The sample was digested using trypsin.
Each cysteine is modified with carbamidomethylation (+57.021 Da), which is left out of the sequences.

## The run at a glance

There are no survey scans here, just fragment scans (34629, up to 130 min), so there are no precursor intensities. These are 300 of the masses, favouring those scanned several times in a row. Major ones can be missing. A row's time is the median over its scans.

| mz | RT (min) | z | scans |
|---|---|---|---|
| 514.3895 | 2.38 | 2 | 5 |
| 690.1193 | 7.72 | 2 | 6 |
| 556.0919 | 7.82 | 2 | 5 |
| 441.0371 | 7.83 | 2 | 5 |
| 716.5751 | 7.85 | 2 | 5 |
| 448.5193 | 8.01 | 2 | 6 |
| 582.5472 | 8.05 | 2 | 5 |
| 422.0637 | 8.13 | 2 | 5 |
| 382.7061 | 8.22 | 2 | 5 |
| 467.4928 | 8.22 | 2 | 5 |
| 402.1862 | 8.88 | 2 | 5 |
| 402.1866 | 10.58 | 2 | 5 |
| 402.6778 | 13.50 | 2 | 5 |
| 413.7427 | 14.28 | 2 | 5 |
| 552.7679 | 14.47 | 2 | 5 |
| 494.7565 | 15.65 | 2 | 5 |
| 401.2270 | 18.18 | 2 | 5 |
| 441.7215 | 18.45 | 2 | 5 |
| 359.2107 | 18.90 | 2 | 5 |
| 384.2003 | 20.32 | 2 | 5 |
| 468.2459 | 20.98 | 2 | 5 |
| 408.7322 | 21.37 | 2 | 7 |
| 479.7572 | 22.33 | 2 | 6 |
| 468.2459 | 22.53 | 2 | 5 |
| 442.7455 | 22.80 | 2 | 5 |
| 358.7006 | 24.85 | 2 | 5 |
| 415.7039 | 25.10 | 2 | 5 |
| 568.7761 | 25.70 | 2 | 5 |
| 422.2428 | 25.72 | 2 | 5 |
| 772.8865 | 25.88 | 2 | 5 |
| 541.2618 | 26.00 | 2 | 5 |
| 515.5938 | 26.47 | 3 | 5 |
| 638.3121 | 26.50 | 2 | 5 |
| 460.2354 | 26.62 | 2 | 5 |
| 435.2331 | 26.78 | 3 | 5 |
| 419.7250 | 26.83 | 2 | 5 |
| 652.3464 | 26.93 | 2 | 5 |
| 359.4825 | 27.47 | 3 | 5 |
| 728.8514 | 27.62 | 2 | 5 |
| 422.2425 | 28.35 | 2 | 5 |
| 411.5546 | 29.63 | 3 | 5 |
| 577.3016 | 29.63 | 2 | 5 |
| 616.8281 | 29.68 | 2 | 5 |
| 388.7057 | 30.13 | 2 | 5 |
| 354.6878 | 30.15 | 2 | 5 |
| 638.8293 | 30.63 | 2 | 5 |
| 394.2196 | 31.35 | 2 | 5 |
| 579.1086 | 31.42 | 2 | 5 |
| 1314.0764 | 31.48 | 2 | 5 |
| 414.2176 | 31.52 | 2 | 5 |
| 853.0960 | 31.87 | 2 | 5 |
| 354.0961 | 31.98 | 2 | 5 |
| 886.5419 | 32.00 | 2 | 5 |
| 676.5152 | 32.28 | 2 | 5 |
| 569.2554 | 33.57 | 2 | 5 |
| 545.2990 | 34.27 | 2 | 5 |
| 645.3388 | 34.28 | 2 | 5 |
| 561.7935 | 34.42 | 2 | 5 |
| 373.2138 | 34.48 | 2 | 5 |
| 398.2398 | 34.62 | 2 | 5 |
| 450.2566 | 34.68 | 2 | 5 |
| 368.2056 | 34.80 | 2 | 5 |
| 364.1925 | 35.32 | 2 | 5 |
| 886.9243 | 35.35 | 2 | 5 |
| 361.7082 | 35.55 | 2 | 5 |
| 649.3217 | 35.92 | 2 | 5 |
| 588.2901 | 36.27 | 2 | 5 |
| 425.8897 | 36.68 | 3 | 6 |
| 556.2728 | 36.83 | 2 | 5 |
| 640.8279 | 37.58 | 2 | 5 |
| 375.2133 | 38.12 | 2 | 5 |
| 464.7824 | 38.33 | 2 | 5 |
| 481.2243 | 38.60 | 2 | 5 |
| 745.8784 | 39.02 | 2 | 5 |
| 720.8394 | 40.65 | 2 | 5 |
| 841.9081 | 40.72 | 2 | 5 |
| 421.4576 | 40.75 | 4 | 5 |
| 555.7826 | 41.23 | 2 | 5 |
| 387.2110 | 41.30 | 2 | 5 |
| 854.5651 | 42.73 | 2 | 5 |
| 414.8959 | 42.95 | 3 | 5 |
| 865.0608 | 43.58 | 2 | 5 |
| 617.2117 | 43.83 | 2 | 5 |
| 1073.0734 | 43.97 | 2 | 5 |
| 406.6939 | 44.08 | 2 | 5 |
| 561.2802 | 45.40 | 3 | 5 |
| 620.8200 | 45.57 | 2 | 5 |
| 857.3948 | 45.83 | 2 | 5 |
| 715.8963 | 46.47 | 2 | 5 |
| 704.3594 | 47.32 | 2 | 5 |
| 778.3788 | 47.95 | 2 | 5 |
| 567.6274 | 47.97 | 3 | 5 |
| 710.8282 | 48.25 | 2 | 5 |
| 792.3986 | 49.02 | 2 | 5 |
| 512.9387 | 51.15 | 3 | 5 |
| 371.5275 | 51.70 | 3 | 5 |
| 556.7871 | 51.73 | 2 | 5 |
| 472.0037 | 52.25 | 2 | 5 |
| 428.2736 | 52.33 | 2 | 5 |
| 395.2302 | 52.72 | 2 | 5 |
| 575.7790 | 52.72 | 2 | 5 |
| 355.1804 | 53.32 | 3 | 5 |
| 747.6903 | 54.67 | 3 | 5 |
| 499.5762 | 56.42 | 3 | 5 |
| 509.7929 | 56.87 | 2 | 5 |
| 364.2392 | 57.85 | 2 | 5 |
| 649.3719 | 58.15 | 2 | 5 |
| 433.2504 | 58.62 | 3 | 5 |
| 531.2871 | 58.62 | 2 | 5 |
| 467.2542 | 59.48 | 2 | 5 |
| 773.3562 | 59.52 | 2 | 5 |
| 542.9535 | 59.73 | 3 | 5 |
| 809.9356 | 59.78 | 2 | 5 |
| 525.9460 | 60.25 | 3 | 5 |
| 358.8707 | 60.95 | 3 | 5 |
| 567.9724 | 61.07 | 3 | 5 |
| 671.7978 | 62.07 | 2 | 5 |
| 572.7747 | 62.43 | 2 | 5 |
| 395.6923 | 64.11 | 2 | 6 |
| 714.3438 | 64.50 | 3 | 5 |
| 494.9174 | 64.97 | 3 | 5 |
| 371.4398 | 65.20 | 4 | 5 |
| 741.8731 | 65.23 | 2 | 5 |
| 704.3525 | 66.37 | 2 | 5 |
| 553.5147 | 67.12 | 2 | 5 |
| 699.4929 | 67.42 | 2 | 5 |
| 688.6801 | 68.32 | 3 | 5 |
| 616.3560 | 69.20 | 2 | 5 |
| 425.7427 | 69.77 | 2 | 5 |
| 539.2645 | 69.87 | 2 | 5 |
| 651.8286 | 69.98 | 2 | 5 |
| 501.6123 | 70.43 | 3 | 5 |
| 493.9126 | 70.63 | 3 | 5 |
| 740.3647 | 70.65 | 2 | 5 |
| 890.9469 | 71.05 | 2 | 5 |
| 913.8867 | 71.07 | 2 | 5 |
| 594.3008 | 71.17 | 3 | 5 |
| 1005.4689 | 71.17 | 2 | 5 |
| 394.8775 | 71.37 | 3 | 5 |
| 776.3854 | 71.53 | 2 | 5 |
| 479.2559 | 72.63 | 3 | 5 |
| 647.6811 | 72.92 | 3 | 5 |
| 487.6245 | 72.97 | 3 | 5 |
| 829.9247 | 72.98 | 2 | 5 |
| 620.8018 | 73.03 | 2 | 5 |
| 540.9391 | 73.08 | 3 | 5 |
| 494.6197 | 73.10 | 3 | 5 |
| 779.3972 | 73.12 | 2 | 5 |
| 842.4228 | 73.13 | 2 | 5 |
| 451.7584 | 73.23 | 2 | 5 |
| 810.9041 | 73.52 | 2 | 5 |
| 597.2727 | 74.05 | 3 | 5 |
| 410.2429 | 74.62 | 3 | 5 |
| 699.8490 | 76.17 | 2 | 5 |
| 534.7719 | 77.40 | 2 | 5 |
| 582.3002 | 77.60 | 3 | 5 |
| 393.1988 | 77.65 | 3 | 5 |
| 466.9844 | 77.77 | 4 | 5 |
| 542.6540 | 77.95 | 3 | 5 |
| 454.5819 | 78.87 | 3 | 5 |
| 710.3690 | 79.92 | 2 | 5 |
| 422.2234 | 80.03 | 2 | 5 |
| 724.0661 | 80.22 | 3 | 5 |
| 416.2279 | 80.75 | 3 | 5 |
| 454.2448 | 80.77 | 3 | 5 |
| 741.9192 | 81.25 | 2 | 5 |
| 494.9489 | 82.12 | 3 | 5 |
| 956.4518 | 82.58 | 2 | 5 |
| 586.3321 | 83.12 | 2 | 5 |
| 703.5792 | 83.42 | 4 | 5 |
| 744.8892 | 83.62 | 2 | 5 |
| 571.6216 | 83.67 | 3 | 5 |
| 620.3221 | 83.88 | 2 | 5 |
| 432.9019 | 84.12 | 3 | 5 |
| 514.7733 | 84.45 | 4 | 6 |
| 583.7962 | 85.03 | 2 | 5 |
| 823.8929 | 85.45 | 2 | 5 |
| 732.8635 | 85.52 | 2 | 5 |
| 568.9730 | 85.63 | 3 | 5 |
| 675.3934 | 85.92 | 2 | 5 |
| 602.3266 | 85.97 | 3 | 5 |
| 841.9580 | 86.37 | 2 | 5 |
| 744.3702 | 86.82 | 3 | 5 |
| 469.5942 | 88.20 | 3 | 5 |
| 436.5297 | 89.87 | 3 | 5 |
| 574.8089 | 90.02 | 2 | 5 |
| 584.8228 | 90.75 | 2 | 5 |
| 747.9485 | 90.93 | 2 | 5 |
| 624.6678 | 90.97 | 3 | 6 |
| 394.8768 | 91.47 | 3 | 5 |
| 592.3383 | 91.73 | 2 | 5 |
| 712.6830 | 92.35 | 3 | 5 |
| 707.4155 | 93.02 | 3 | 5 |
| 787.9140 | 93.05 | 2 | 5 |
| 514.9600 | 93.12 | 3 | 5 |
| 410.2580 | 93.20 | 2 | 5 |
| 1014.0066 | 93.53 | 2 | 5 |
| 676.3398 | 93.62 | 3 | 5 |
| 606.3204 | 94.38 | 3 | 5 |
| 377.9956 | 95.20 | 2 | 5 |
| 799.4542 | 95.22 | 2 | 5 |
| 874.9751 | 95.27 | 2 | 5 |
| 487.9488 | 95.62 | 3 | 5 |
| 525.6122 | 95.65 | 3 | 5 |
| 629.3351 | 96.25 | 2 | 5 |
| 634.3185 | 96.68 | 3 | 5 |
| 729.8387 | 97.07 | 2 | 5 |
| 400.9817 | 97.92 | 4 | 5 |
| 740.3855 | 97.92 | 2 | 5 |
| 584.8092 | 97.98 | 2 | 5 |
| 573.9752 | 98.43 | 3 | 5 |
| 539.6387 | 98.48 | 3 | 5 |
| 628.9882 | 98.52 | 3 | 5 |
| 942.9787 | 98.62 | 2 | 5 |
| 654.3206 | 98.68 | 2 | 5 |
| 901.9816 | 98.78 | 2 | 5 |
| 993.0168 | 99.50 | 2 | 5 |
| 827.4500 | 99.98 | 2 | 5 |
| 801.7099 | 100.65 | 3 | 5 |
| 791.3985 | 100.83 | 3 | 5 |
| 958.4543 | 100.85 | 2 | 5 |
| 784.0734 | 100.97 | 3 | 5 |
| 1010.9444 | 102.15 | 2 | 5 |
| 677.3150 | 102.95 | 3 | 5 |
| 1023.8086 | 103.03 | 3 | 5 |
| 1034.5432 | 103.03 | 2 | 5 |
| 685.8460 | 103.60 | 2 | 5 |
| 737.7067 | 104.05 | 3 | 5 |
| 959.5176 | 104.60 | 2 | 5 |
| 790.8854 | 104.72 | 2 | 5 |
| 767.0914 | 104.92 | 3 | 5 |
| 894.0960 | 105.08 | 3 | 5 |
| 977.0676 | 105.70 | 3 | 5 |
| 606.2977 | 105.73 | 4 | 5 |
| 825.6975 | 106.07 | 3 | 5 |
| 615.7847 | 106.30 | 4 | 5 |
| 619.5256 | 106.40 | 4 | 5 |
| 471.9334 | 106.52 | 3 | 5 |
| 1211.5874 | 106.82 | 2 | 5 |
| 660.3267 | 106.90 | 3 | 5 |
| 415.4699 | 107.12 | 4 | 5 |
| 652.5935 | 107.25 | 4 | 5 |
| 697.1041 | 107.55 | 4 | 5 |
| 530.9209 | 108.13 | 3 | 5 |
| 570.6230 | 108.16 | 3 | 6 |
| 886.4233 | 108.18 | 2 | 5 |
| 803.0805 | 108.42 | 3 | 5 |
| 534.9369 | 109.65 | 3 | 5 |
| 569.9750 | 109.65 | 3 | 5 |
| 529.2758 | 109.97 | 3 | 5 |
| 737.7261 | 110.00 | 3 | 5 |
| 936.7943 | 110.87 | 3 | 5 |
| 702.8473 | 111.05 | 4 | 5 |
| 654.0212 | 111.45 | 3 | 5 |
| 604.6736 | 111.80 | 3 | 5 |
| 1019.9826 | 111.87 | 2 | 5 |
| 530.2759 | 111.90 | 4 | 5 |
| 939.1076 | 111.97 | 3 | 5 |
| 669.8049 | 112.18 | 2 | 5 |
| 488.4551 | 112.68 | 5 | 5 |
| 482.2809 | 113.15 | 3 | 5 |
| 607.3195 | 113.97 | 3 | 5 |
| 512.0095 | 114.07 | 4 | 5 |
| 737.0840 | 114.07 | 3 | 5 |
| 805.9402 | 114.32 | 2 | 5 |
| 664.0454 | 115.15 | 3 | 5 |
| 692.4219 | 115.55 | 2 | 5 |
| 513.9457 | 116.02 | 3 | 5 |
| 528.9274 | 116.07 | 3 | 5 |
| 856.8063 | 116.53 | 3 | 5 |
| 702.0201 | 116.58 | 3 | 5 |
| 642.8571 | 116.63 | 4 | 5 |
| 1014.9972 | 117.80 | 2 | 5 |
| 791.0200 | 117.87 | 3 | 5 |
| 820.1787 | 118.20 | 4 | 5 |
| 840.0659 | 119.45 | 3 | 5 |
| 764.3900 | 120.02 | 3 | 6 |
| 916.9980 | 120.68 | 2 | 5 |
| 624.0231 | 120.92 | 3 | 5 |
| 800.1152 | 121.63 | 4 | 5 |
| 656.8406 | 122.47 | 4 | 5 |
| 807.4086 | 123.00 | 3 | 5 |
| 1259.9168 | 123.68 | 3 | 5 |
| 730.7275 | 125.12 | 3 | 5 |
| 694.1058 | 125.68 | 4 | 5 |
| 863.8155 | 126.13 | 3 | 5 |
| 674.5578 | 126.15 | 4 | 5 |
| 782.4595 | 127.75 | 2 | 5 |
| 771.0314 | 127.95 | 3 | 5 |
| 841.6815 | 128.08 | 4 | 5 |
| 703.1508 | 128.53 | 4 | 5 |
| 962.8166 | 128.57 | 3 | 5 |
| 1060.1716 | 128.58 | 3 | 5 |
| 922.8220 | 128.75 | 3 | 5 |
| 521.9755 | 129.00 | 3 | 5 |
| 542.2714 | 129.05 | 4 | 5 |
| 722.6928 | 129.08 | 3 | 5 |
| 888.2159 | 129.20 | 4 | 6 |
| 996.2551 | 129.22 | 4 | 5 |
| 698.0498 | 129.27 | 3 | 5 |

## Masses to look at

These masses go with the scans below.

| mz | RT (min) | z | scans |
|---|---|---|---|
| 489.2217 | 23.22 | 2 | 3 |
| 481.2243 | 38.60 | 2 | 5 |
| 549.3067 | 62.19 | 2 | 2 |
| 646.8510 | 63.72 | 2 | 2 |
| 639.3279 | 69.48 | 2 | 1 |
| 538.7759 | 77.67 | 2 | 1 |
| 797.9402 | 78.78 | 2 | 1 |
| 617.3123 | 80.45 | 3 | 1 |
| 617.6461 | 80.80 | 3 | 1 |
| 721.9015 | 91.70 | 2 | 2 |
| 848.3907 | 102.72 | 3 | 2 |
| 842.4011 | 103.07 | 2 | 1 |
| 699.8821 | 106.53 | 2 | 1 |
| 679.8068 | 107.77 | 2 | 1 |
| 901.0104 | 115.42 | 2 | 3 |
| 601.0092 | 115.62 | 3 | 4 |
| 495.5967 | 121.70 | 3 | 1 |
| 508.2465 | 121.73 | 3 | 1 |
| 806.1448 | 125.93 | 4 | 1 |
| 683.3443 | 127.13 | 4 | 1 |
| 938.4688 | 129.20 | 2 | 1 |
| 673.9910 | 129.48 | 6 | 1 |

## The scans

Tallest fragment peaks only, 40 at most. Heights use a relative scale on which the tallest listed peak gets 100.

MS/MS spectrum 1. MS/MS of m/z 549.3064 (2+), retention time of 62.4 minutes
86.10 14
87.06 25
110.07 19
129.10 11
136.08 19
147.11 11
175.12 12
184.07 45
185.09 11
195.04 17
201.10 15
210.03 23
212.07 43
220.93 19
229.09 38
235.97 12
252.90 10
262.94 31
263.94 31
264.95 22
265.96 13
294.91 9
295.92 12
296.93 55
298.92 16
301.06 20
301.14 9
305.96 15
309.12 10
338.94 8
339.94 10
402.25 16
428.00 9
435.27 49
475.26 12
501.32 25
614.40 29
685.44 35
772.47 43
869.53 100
Labelled peaks: {"y1 +R": 175.12, "y3 +NL": 402.25, "y4 +V": 501.32, "y5 +L": 614.40, "y6 +A": 685.44, "y7 +S": 772.47, "y8 +P": 869.53, "y8^2": 435.27, "b2 +NN": 229.09, "b2-17": 212.07, "b3-17": 309.12, "a1": 87.06, "a2": 201.10, "int(PS)": 185.09, "immonium L/I": 86.10}
Putative peptide: NNPSALVNLR (very high, 99%)

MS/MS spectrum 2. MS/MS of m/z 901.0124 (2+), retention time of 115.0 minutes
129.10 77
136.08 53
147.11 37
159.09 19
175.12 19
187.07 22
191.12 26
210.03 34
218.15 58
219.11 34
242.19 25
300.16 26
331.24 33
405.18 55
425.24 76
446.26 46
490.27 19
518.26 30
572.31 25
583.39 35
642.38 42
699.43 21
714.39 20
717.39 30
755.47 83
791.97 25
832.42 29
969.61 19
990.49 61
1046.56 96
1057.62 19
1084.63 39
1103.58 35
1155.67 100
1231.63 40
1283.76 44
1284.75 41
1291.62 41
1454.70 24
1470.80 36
Labelled peaks: {"y1 +K": 147.11, "y2 +A": 218.15, "y3 +I": 331.24, "y4 +D": 446.26, "y7 +PLV": 755.47, "y9 +TL": 969.61, "y10 +D": 1084.63, "y11 +A": 1155.67, "y12 +K": 1283.76, "y12^2": 642.38, "y15^2 +GEL": 791.97, "b2 +AF": 219.11, "b4 +GE": 405.18, "b5 +L": 518.26, "b7 +KA": 717.39, "b8 +D": 832.42, "b10 +TL": 1046.56, "b11^2 +P": 572.31, "b14 +LVD": 1470.80, "y1-18": 129.10, "a2": 191.12, "a5": 490.27, "int(GE)": 187.07, "int(LK)": 242.19, "int(GEL)": 300.16, "int(PLVD)": 425.24}
Putative peptide: AFGELKADTLPLVDIAK (very high, 99%)

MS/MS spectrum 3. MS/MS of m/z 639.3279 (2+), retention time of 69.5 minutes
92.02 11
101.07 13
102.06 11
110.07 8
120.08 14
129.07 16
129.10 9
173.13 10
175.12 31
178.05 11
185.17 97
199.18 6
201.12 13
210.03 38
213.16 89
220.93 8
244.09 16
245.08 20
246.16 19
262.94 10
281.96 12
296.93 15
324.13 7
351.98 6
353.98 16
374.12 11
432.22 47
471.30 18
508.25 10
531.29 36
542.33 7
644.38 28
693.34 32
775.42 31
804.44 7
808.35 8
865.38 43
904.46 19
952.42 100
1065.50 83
Labelled peaks: no ion series assigned
Putative peptide: no peptide assigned

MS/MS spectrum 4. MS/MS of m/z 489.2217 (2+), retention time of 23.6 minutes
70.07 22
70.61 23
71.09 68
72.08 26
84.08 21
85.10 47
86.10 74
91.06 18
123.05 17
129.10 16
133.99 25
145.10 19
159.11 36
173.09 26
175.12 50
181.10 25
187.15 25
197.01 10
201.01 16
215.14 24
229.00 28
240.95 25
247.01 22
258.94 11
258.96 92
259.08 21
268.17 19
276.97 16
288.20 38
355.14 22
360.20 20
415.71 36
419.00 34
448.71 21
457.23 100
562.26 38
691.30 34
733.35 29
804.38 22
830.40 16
Labelled peaks: {"y1 +R": 175.12, "y2 +I": 288.20, "y6": 733.35, "y7 +P": 830.40, "y7^2": 415.71, "b2-64": 181.10, "precursor-64^2": 457.23, "immonium P": 70.07, "immonium L/I": 86.10}
Putative peptide: M[Oxidation]PSNDEIR (low, 50%) / M[Oxidation]PSNDELR (low, 50%)

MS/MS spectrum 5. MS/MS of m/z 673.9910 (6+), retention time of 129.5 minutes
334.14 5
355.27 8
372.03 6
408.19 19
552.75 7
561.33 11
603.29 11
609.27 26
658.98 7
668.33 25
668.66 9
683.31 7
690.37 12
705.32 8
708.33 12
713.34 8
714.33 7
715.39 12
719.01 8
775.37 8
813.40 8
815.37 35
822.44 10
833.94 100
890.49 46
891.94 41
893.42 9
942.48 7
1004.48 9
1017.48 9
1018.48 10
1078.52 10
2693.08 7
Labelled peaks: no ion series assigned
Putative peptide: unknown

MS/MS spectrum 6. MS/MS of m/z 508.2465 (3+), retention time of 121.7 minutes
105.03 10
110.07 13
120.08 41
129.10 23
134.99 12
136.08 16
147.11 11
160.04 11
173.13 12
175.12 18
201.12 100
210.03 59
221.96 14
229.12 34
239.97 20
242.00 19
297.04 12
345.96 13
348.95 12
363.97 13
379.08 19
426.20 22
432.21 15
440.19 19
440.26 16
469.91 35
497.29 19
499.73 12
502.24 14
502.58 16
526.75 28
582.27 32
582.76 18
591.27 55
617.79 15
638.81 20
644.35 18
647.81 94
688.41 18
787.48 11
Labelled peaks: {"y1 +R": 175.12, "y4 +PAP": 440.26, "y5 +G": 497.29, "y6 +F": 644.35, "y10^2": 526.75, "y11^2 +E": 591.27, "y12^2 +I": 647.81, "y12^3": 432.21, "y13^3 +L": 469.91, "b2 +DL": 229.12, "y11-18^2": 582.27, "y11-17^2": 582.76, "y12-18^2": 638.81, "a2": 201.12, "precursor-18^3": 502.24, "immonium F": 120.08, "precursor-18^3 13C": 502.58}
Putative peptide: DLIEALGEFGPAPR with a calcium ion in place of two protons (+37.947 Da) (unlocalised) (high, 90%)

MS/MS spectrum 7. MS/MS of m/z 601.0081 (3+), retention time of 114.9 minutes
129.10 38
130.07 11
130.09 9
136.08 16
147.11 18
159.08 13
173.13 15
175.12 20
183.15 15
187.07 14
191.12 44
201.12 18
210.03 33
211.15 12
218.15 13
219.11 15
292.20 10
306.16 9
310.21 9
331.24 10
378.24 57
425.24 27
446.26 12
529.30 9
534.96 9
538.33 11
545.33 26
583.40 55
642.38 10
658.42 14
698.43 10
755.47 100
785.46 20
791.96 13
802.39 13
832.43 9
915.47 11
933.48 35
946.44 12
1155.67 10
The same neutral mass as scan 2, at another charge and at about the same time. Shared peaks include that scan's y1, y2, y3, y4, y7, y11, y12^2 and y15^2.
Labelled peaks: {"y1 +K": 147.11, "y2 +A": 218.15, "y3 +I": 331.24, "y4 +D": 446.26, "y5 +V": 545.33, "y6 +L": 658.42, "y7 +P": 755.47, "y7^2": 378.24, "y11": 1155.67, "y12^2 +K": 642.38, "y15^2 +GEL": 791.96, "b2 +AF": 219.11, "b8": 832.43, "b9 +T": 933.48, "y1-18": 129.10, "y1-17": 130.09, "y2-17": 201.12, "b9-18": 915.47, "a2": 191.12, "int(GE-28)": 159.08, "int(LP-28)": 183.15, "int(GE)": 187.07, "int(LP)": 211.15, "int(PLV)": 310.21, "int(PLVD)": 425.24, "int(PLVDI)": 538.33}
Putative peptide: AFGELKADTLPLVDIAK (very high, 99%)

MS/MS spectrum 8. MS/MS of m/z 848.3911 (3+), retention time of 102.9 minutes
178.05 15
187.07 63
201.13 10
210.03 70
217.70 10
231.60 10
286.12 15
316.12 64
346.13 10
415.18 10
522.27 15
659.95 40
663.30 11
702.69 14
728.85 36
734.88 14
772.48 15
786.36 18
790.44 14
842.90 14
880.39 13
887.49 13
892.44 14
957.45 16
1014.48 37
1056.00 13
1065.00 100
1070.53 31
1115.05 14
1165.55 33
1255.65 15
Labelled peaks: {"y7": 880.39, "y10 +SVV": 1165.55, "y13^2 +GPH": 728.85, "y14^2 +D": 786.36, "y15^2 +I": 842.90, "y16^2 +V": 892.44, "y18^2 +DE": 1014.48, "y19^2 +T": 1065.00, "b2 +GE": 187.07, "b3 +E": 316.12, "b4 +V": 415.18, "y19-18^2": 1056.00, "int(VT)": 201.13, "int(TDE)": 346.13}
Putative peptide: GEEVTDEVIDGPHSVVFDEAENR (high, 90%)

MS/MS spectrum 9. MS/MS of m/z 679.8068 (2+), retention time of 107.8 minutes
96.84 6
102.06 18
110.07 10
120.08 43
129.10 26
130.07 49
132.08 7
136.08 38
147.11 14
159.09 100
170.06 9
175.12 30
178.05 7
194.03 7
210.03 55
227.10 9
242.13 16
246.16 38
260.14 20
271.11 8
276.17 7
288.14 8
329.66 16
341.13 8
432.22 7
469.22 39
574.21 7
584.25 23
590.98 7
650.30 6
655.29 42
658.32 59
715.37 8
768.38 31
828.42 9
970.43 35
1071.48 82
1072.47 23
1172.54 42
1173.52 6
Labelled peaks: {"y1 +R": 175.12, "y3 +YM": 469.22, "y4 +D": 584.25, "y5 +A": 655.29, "y6 +L": 768.38, "y8 +SD": 970.43, "y9 +T": 1071.48, "y10 +T": 1172.54, "b2 +WT": 288.14, "a2": 260.14, "immonium Y": 136.08, "immonium W": 159.09}
Putative peptide: WTTSDLADYMR (very high, 99%)

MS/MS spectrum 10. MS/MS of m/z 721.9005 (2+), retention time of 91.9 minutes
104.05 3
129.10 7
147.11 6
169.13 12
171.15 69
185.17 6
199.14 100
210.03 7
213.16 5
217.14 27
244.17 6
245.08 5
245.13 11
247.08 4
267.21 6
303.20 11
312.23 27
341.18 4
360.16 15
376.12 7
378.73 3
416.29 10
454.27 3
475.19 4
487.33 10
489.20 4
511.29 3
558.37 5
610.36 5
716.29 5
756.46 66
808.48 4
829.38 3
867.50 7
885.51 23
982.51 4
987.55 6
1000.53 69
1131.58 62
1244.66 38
Labelled peaks: {"y1 +K": 147.11, "y3 +GV": 303.20, "y4 +L": 416.29, "y5 +A": 487.33, "y6 +A": 558.37, "y8 +PT": 756.46, "y8^2": 378.73, "y9 +E": 885.51, "y10 +D": 1000.53, "y11 +M": 1131.58, "y12 +I": 1244.66, "b2 +VV": 199.14, "b3 +I": 312.23, "y1-18": 129.10, "y9-18": 867.50, "a2": 171.15, "int(VI-28)": 185.17, "int(VI)": 213.16, "int(IM-28)": 217.14, "int(DE)": 245.08, "int(IM)": 245.13, "int(MD)": 247.08, "int(PTAA)": 341.18, "int(IMD)": 360.16, "int(MDE)": 376.12, "int(PTAAL)": 454.27, "int(IMDE)": 489.20, "int(PTAALG)": 511.29, "immonium M": 104.05}
Putative peptide: VVIMDEPTAALGVK (very high, 99%)

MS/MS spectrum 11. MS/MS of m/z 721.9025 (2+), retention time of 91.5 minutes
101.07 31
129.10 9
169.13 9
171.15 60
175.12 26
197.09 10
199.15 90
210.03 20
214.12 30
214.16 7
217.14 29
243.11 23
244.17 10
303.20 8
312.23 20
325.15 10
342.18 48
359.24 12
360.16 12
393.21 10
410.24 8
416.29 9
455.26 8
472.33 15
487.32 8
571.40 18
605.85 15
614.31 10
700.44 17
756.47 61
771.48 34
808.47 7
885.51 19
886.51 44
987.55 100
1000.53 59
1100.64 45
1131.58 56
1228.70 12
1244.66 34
The same precursor as scan 10 and at about the same time. Recurring here: that scan's y3, y4, y5, y8, y9, y10, y11 and y12.
Labelled peaks: {"y3 +GVK": 303.20, "y4 +L": 416.29, "y5 +A": 487.32, "y8 +PTA": 756.47, "y9 +E": 885.51, "y10 +D": 1000.53, "y11 +M": 1131.58, "y12 +I": 1244.66, "b2 +VV": 199.15, "b3 +I": 312.23, "y1-18": 129.10, "a2": 171.15, "int(IMD)": 360.16}
Putative peptide: VVIMDEPTAALGVK (very high, 99%)
Probably co-isolated: VNQLTDAEVLAIR, charge 2, m/z 721.40; its peaks: y1 175.12, b2 214.12, b3 342.18, y3 359.24, b4 455.26, y4 472.33, y5 571.40, y6 700.44, y7 771.48, y8 886.51, y9 987.55, y10 1100.64, y11 1228.70

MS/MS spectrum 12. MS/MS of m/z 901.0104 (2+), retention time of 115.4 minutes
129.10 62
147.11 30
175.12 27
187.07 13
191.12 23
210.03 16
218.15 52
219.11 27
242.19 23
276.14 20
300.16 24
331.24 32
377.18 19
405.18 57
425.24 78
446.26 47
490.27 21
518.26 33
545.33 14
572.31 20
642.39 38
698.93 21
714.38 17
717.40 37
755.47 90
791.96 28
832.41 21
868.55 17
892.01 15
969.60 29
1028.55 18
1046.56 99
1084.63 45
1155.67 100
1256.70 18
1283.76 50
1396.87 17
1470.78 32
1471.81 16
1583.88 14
The same neutral mass as scan 7, in a different charge state. The peaks in common include that scan's y2, y3, y4, y5, y7, y11, y12^2 and y15^2.
Labelled peaks: {"y1 +K": 147.11, "y2 +A": 218.15, "y3 +I": 331.24, "y4 +D": 446.26, "y5 +V": 545.33, "y7 +PL": 755.47, "y8 +L": 868.55, "y9 +T": 969.60, "y10 +D": 1084.63, "y11 +A": 1155.67, "y12 +K": 1283.76, "y12^2": 642.39, "y13^2 +L": 698.93, "y15^2 +GE": 791.96, "b2 +AF": 219.11, "b3 +G": 276.14, "b4 +E": 405.18, "b5 +L": 518.26, "b7 +KA": 717.40, "b10 +DTL": 1046.56, "b11^2 +P": 572.31, "b12 +L": 1256.70, "b14 +VD": 1470.78, "b15 +I": 1583.88, "y1-18": 129.10, "b10-18": 1028.55, "a2": 191.12, "a4": 377.18, "a5": 490.27, "precursor-18^2": 892.01, "int(GE)": 187.07, "int(LK)": 242.19, "int(GEL)": 300.16, "int(PLVD)": 425.24}
Putative peptide: AFGELKADTLPLVDIAK (very high, 99%)

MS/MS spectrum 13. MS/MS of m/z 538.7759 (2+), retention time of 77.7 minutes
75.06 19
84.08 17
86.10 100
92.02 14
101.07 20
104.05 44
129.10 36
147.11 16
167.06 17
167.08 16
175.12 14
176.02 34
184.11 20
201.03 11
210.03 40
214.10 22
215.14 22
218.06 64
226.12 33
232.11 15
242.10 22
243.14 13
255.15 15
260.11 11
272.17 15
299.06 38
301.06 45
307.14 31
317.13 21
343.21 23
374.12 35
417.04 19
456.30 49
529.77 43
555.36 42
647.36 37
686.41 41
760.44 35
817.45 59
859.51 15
Labelled peaks: {"y1 +R": 175.12, "y2 +P": 272.17, "y3 +A": 343.21, "y4 +L": 456.30, "y5 +V": 555.36, "y6 +M": 686.41, "y7 +M": 817.45, "b2 +QM": 260.11, "y2-17": 255.15, "b2-18": 242.10, "b3-17": 374.12, "a1": 101.07, "a2": 232.11, "precursor-18^2": 529.77, "immonium L/I": 86.10, "immonium M": 104.05}
Putative peptide: QMMMVLAPR (very high, 99%)

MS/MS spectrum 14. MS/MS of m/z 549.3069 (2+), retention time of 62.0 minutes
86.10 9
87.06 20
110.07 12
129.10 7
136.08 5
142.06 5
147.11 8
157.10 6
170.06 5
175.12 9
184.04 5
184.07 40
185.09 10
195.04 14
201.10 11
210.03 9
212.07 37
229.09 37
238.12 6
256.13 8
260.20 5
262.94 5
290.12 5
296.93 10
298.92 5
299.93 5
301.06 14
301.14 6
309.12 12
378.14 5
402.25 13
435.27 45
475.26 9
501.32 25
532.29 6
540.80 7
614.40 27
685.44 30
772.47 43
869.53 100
The same precursor as scan 1 and at about the same time. The peaks in common include that scan's y1, y3, y4, y5, y6, y7, y8 and y8^2.
Labelled peaks: {"y1 +R": 175.12, "y3 +NL": 402.25, "y4 +V": 501.32, "y5 +L": 614.40, "y6 +A": 685.44, "y7 +S": 772.47, "y8 +P": 869.53, "y8^2": 435.27, "b2 +NN": 229.09, "b2-17": 212.07, "b3-17": 309.12, "a1": 87.06, "a2": 201.10, "precursor-17^2": 540.80, "int(PS-28)": 157.10, "int(PS)": 185.09, "int(PSA-18)": 238.12, "int(PSA)": 256.13, "immonium L/I": 86.10}
Putative peptide: NNPSALVNLR (very high, 99%)

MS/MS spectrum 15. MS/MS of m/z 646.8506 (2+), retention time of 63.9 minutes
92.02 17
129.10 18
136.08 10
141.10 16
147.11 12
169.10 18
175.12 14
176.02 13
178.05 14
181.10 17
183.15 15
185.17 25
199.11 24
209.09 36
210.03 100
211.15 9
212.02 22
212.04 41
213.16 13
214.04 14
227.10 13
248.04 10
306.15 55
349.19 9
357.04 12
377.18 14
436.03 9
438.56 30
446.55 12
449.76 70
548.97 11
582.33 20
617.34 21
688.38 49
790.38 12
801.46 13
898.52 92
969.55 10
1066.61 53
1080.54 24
Labelled peaks: {"y1 +R": 175.12, "y6": 617.34, "y7 +A": 688.38, "y8 +L": 801.46, "y9 +P": 898.52, "y9^2": 449.76, "y10 +A": 969.55, "y11 +P": 1066.61, "y12^2 +P": 582.33, "b2 +EP": 227.10, "b2-18": 209.09, "b3-18": 306.15, "b4-18": 377.18, "a2": 199.11, "int(PA-28)": 141.10, "int(PA)": 169.10, "int(PL-28)": 183.15, "int(PL)": 211.15}
Putative peptide: EPPAPLAGNTGLR (very high, 99%)

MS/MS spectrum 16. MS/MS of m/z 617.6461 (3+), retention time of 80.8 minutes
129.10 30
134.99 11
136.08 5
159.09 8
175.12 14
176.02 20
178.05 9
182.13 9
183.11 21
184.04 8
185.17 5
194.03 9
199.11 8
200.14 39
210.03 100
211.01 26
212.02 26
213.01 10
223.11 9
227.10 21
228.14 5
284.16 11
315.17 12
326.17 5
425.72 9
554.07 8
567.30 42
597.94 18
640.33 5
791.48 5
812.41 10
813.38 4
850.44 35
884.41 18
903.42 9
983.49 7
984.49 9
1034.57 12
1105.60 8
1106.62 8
Labelled peaks: {"y1 +R": 175.12, "y5": 567.30, "y5^2": 284.16, "y7 +MD": 813.38, "y8 +A": 884.41, "b2 +QV": 228.14, "b6": 640.33, "b9-17": 850.44, "a2": 200.14, "int(SGGL)": 315.17, "int(VPE)": 326.17}
Putative peptide: QVPEVSGGLVAMDPHTGR at M+1 (high, 90%)

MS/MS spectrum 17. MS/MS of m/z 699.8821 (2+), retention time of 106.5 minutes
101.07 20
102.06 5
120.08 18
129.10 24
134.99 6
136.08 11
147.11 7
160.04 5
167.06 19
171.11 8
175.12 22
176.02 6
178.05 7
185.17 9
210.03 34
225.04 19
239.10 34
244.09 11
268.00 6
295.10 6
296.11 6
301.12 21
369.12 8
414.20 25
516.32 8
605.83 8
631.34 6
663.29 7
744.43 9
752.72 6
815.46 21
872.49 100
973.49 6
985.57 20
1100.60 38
Labelled peaks: {"y1 +R": 175.12, "y4 +VLE": 516.32, "y5 +D": 631.34, "y6 +L": 744.43, "y7 +A": 815.46, "y8 +G": 872.49, "y9 +I": 985.57, "y10 +D": 1100.60, "b2 +LG": 171.11, "b4 +QD": 414.20, "y11-18^2": 605.83, "int(QD)": 244.09, "int(GQD)": 301.12, "immonium Q": 101.07, "immonium E": 102.06}
Putative peptide: LGQDIGALDVLER (low, 50%) / LGQDIGAIDVLER (low, 50%)

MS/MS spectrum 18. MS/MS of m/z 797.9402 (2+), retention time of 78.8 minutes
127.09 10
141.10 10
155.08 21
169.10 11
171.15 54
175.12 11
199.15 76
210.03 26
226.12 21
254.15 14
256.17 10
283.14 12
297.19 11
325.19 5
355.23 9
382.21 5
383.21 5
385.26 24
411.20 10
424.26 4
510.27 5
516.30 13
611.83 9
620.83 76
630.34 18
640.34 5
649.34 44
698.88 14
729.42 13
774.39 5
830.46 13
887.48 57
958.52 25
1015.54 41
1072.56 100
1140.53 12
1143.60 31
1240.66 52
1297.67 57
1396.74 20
Labelled peaks: {"y1 +R": 175.12, "y3 +PI": 385.26, "y4 +M": 516.30, "y5 +N": 630.34, "y6 +V": 729.42, "y7 +T": 830.46, "y8 +G": 887.48, "y9 +A": 958.52, "y10 +G": 1015.54, "y11 +G": 1072.56, "y12 +A": 1143.60, "y13 +P": 1240.66, "y13^2": 620.83, "y14 +G": 1297.67, "y14^2": 649.34, "y15 +V": 1396.74, "y15^2": 698.88, "b2 +VV": 199.15, "b4 +VG": 355.23, "y13-18^2": 611.83, "y14-18^2": 640.34, "a2": 171.15, "int(GP-28)": 127.09, "int(PA-28)": 141.10, "int(GP)": 155.08, "int(PA)": 169.10, "int(GPA)": 226.12, "int(VGP)": 254.15, "int(VVG)": 256.17, "int(GPAG)": 283.14, "int(VGPA)": 325.19, "int(PAGGAG)": 411.20}
Putative peptide: VVVGPAGGAGTVNMPIR (very high, 99%)

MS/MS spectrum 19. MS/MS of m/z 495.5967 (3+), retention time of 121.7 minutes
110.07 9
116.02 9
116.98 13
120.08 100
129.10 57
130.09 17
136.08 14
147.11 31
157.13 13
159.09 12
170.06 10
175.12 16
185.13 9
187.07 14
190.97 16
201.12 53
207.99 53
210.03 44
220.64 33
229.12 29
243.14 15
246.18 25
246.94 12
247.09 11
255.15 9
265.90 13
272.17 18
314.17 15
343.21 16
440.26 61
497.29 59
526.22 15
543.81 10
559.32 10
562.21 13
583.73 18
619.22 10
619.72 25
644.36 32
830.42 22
Relative to scan 6, this peptide measures about 37.95 Da lighter. Shared peaks include that scan's b2, y1, y4, y5 and y6.
Labelled peaks: {"y1 +R": 175.12, "y2 +P": 272.17, "y3 +A": 343.21, "y4 +P": 440.26, "y4^2": 220.64, "y5 +G": 497.29, "y6 +F": 644.36, "y8 +GE": 830.42, "b2 +DL": 229.12, "y2-17": 255.15, "y6-17^2": 314.17, "a2": 201.12, "int(AL-28)": 157.13, "int(AL)": 185.13, "int(GE)": 187.07, "int(IE)": 243.14, "immonium F": 120.08}
Putative peptide: DLIEALGEFGPAPR (very high, 99%)

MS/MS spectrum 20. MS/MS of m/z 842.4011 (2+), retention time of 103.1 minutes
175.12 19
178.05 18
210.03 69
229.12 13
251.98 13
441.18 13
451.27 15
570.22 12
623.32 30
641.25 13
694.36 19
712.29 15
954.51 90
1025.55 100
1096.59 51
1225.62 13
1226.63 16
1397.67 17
Labelled peaks: {"y1 +R": 175.12, "y3 +LY": 451.27, "y5 +GD": 623.32, "y6 +A": 694.36, "y8 +LF": 954.51, "y9 +A": 1025.55, "y10 +A": 1096.59, "y11 +E": 1225.62, "y13 +GD": 1397.67, "b6-18": 441.18, "b7-18": 570.22, "b8-18": 641.25, "b9-18": 712.29, "int(DL)": 229.12}
Putative peptide: AGTGGDEAALFAGDLYR (very high, 99%)

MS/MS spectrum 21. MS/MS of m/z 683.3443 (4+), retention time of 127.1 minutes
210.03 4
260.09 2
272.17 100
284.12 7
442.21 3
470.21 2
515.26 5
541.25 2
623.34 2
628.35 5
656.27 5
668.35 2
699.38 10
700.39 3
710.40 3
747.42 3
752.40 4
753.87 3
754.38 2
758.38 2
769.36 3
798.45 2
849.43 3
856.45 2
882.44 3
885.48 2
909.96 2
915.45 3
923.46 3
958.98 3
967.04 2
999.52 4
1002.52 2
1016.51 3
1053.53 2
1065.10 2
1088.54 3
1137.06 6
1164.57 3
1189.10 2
Labelled peaks: {"y2 +PR": 272.17, "y5 +AGD": 515.26, "y6 +L": 628.35, "y7 +A": 699.38, "y8 +V": 798.45, "y9 +S": 885.48, "y10 +N": 999.52, "int(PAD)": 284.12, "int(PADW)": 470.21, "int(PADWA)": 541.25, "int(PADWAD)": 656.27}
Putative peptide: NAPADWADLLKDEYKNSVALAGDPR at M+1 (low, 60%) / N[Deamidated]APADWADLLKDEYKNSVALAGDPR (very low, 30%)

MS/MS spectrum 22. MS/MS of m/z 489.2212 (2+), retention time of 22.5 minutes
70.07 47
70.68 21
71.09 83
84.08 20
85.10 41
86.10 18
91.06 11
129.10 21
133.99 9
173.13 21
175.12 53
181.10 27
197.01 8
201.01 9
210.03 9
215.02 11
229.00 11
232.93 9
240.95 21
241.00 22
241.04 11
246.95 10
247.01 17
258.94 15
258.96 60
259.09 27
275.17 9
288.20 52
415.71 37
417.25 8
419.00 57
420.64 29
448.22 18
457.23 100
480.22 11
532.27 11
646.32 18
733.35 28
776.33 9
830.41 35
Labelled peaks: {"y1 +R": 175.12, "y2 +I": 288.20, "y3 +E": 417.25, "y4 +D": 532.27, "y5 +N": 646.32, "y6 +S": 733.35, "y7 +P": 830.41, "y7^2": 415.71, "b2-64": 181.10, "precursor-64^2": 457.23, "precursor-18^2": 480.22, "immonium P": 70.07, "immonium L/I": 86.10}
Putative peptide: M[Oxidation]PSNDEIR (low, 50%) / M[Oxidation]PSNDELR (low, 50%)

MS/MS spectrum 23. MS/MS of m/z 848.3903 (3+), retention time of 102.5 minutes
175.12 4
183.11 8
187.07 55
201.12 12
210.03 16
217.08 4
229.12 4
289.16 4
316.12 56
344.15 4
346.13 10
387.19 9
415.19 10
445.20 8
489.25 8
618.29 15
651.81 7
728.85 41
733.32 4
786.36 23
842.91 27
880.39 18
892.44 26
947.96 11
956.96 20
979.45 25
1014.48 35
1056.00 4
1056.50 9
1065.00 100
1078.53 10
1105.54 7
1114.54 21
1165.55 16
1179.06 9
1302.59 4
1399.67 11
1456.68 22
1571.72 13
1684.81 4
Same precursor as scan 8 and at about the same time. Recurring here: that scan's y7, y10, y13^2, y14^2, y15^2, y16^2, y18^2 and y19^2.
Labelled peaks: {"y1 +R": 175.12, "y2 +N": 289.16, "y4 +AE": 489.25, "y5 +E": 618.29, "y6 +D": 733.32, "y7 +F": 880.39, "y8 +V": 979.45, "y9 +V": 1078.53, "y10 +S": 1165.55, "y11^2 +H": 651.81, "y12 +P": 1399.67, "y13 +G": 1456.68, "y13^2": 728.85, "y14 +D": 1571.72, "y14^2": 786.36, "y15 +I": 1684.81, "y15^2": 842.91, "y16^2 +V": 892.44, "y17^2 +E": 956.96, "y18^2 +D": 1014.48, "y19^2 +T": 1065.00, "y20^2 +V": 1114.54, "y21^2 +E": 1179.06, "b2 +GE": 187.07, "b3 +E": 316.12, "b4 +V": 415.19, "y17-18^2": 947.96, "y19-18^2": 1056.00, "y19-17^2": 1056.50, "y20-18^2": 1105.54, "a4": 387.19, "int(VT-18)": 183.11, "int(VT)": 201.12, "int(TD)": 217.08, "int(EV)": 229.12, "int(DEV)": 344.15, "int(TDE)": 346.13, "int(EVTD)": 445.20}
Putative peptide: GEEVTDEVIDGPHSVVFDEAENR (very high, 99%)

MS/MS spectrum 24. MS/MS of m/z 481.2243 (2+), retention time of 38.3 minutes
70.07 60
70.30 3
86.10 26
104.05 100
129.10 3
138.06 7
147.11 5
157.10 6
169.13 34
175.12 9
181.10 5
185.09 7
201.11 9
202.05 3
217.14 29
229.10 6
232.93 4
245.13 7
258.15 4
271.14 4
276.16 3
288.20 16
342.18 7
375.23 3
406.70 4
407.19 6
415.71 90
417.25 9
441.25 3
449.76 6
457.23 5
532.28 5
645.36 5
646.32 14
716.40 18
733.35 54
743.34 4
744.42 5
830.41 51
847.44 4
Labelled peaks: {"y1 +R": 175.12, "y2 +I": 288.20, "y3 +E": 417.25, "y4 +D": 532.28, "y5 +N": 646.32, "y6 +S": 733.35, "y7 +P": 830.41, "y7^2": 415.71, "b2 +MP": 229.10, "y7-18^2": 406.70, "y7-17^2": 407.19, "a2": 201.11, "int(PS-28)": 157.10, "int(PS)": 185.09, "immonium P": 70.07, "immonium L/I": 86.10, "immonium M": 104.05}
Putative peptide: MPSNDEIR (low, 50%) / MPSNDELR (low, 50%)

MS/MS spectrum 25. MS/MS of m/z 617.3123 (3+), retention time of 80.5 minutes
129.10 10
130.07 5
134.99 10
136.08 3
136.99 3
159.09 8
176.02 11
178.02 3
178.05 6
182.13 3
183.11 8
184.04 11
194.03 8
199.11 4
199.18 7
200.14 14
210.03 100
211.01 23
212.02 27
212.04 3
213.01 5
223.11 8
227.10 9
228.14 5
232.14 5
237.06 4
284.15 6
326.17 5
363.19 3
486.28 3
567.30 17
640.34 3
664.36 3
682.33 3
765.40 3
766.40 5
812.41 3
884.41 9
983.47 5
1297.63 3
Labelled peaks: {"y2 +GR": 232.14, "y5 +PHT": 567.30, "y5^2": 284.15, "y6 +D": 682.33, "y8 +AM": 884.41, "y9 +V": 983.47, "y13": 1297.63, "b2 +QV": 228.14, "b6": 640.34, "a2": 200.14}
Putative peptide: QVPEVSGGLVAMDPHTGR (high, 90%)

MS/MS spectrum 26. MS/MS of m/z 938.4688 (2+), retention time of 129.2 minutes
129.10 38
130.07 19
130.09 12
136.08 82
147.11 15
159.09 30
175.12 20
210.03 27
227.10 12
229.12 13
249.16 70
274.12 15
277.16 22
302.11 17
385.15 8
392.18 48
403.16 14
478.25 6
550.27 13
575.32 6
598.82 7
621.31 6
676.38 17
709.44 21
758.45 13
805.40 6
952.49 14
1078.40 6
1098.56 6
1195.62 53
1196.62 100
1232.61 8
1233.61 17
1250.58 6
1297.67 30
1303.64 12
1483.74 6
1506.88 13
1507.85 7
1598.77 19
Labelled peaks: {"y1 +K": 147.11, "y4 +WEL": 575.32, "y5 +T": 676.38, "y6 +Q[Deamidated]": 805.40, "y7 +F": 952.49, "y8^2 +F": 550.27, "y9 +P": 1196.62, "y9^2": 598.82, "y10 +T": 1297.67, "y11 +W": 1483.74, "y12 +D": 1598.77, "b2 +YI": 277.16, "b3 +D": 392.18, "y1-18": 129.10, "y1-17": 130.09, "a2": 249.16, "int(ID)": 229.12, "int(DW-28)": 274.12, "int(DW)": 302.11, "int(DWT-18)": 385.15, "int(DWT)": 403.16, "immonium Y": 136.08, "immonium W": 159.09}
Putative peptide: YIDWTPFFQ[Deamidated]TWELK at M+1 (moderate, 80%) / YIDWTPFFQTWELK at M+2 (very low, 5%)

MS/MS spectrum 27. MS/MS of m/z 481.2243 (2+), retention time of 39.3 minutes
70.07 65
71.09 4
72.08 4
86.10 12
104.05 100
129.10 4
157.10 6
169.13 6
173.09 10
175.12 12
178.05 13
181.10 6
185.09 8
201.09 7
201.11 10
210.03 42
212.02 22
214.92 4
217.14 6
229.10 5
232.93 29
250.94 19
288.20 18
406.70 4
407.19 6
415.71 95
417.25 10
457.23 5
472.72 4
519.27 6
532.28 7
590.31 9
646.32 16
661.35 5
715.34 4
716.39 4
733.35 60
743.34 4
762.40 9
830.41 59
Labelled peaks: {"y1 +R": 175.12, "y2 +I": 288.20, "y3 +E": 417.25, "y4 +D": 532.28, "y5 +N": 646.32, "y6 +S": 733.35, "y7 +P": 830.41, "y7^2": 415.71, "b2 +MP": 229.10, "y6-18": 715.34, "y7-18^2": 406.70, "y7-17^2": 407.19, "a2": 201.11, "precursor-17^2": 472.72, "int(PS-28)": 157.10, "int(PS)": 185.09, "immonium P": 70.07, "immonium L/I": 86.10, "immonium M": 104.05}
Putative peptide: MPSNDEIR (low, 50%) / MPSNDELR (low, 50%)

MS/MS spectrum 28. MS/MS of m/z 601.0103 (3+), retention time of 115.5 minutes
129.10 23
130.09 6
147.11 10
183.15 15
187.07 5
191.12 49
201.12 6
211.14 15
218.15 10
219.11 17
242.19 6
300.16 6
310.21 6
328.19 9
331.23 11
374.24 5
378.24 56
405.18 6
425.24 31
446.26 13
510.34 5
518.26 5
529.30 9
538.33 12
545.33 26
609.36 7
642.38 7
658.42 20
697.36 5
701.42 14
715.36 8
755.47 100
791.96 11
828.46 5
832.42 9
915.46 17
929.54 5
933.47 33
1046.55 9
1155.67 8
Same neutral mass as scan 2, at another charge and at about the same time. Shared peaks include that scan's y1, y2, y3, y4, y7, y11, y12^2 and y15^2.
Labelled peaks: {"y1 +K": 147.11, "y2 +A": 218.15, "y3 +I": 331.23, "y4 +D": 446.26, "y5 +V": 545.33, "y6 +L": 658.42, "y7 +P": 755.47, "y7^2": 378.24, "y11": 1155.67, "y12^2 +K": 642.38, "y15^2 +GEL": 791.96, "b2 +AF": 219.11, "b4 +GE": 405.18, "b5 +L": 518.26, "b8 +KAD": 832.42, "b9 +T": 933.47, "b10 +L": 1046.55, "y1-18": 129.10, "y1-17": 130.09, "y2-17": 201.12, "b9-18": 915.46, "a2": 191.12, "int(LP-28)": 183.15, "int(GE)": 187.07, "int(LP)": 211.14, "int(LK)": 242.19, "int(GEL)": 300.16, "int(PLV)": 310.21, "int(LVD)": 328.19, "int(PLVD)": 425.24, "int(PLVDI)": 538.33, "int(PLVDIA)": 609.36}
Putative peptide: AFGELKADTLPLVDIAK (very high, 99%)

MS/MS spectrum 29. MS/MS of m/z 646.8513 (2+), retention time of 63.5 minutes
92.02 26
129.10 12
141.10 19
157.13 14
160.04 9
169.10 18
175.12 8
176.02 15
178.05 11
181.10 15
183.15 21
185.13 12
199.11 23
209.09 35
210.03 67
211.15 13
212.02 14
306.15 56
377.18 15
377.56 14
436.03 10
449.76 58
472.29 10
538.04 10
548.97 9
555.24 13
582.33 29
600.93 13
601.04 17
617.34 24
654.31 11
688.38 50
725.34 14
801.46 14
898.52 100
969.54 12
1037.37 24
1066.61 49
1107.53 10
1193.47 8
Same precursor as scan 15 and at about the same time. Recurring here: scan 15's y1, y6, y7, y8, y9, y9^2, y11 and y12^2.
Labelled peaks: {"y1 +R": 175.12, "y6": 617.34, "y7 +A": 688.38, "y8 +L": 801.46, "y9 +P": 898.52, "y9^2": 449.76, "y11 +PA": 1066.61, "y12^2 +P": 582.33, "b2-18": 209.09, "b3-18": 306.15, "b4-18": 377.18, "a2": 199.11, "int(PA-28)": 141.10, "int(LA-28)": 157.13, "int(PA)": 169.10, "int(PL-28)": 183.15, "int(LA)": 185.13, "int(PL)": 211.15}
Putative peptide: EPPAPLAGNTGLR (very high, 99%)

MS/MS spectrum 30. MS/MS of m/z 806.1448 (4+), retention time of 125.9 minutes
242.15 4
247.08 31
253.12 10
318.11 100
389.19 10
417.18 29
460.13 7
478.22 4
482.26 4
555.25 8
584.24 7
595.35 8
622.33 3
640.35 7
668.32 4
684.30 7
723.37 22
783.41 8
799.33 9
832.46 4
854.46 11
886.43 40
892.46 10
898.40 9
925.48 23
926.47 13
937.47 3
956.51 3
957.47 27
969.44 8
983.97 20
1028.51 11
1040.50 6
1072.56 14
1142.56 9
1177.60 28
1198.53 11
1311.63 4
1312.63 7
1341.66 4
Labelled peaks: {"y5": 622.33, "y6 +T": 723.37, "y7 +Y": 886.43, "y8 +A": 957.47, "y9 +A": 1028.51, "y10 +N": 1142.56, "b4": 584.24, "b6 +SQ": 799.33, "b7 +V": 898.40, "b8 +A": 969.44, "b11 +TGA": 1198.53, "b12 +L": 1311.63, "b17^2": 926.47, "b18^2 +D": 983.97, "b19^2 +L": 1040.50, "b10-18^2": 555.25, "int(GAL)": 242.15}
Putative peptide: MWHESQVATGALSKPLDDLNAAYTNDFVK (very high, 99%)

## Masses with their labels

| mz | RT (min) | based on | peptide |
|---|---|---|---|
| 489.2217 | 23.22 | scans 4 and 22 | M[Oxidation]PSNDEIR (I or L uncertain) |
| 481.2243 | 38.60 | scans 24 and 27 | MPSNDEIR (I or L uncertain) |
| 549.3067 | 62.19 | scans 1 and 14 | NNPSALVNLR |
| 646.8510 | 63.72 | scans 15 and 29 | EPPAPLAGNTGLR |
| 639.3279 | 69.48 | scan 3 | no label |
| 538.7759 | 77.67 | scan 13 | QMMMVLAPR |
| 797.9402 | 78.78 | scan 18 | VVVGPAGGAGTVNMPIR |
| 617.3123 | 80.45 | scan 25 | QVPEVSGGLVAMDPHTGR |
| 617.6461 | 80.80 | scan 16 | QVPEVSGGLVAMDPHTGR at M+1 |
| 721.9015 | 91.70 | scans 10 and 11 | VVIMDEPTAALGVK |
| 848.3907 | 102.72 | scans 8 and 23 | GEEVTDEVIDGPHSVVFDEAENR |
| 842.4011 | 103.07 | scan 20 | AGTGGDEAALFAGDLYR |
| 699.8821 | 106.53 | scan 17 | LGQDIGALDVLER (I or L uncertain) |
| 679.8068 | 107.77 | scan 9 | WTTSDLADYMR |
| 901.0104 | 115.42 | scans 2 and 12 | AFGELKADTLPLVDIAK |
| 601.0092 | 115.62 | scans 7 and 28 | AFGELKADTLPLVDIAK |
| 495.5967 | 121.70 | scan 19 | DLIEALGEFGPAPR |
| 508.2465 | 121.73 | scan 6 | DLIEALGEFGPAPR plus a calcium ion in place of two protons (+37.947 Da), site not determined |
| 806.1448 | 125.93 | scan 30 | MWHESQVATGALSKPLDDLNAAYTNDFVK |
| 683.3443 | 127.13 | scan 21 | NAPADWADLLKDEYKNSVALAGDPR at M+1 (uncertain) |
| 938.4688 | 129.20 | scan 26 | YIDWTPFFQ[Deamidated]TWELK at M+1 (uncertain) |
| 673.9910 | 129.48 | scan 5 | no label |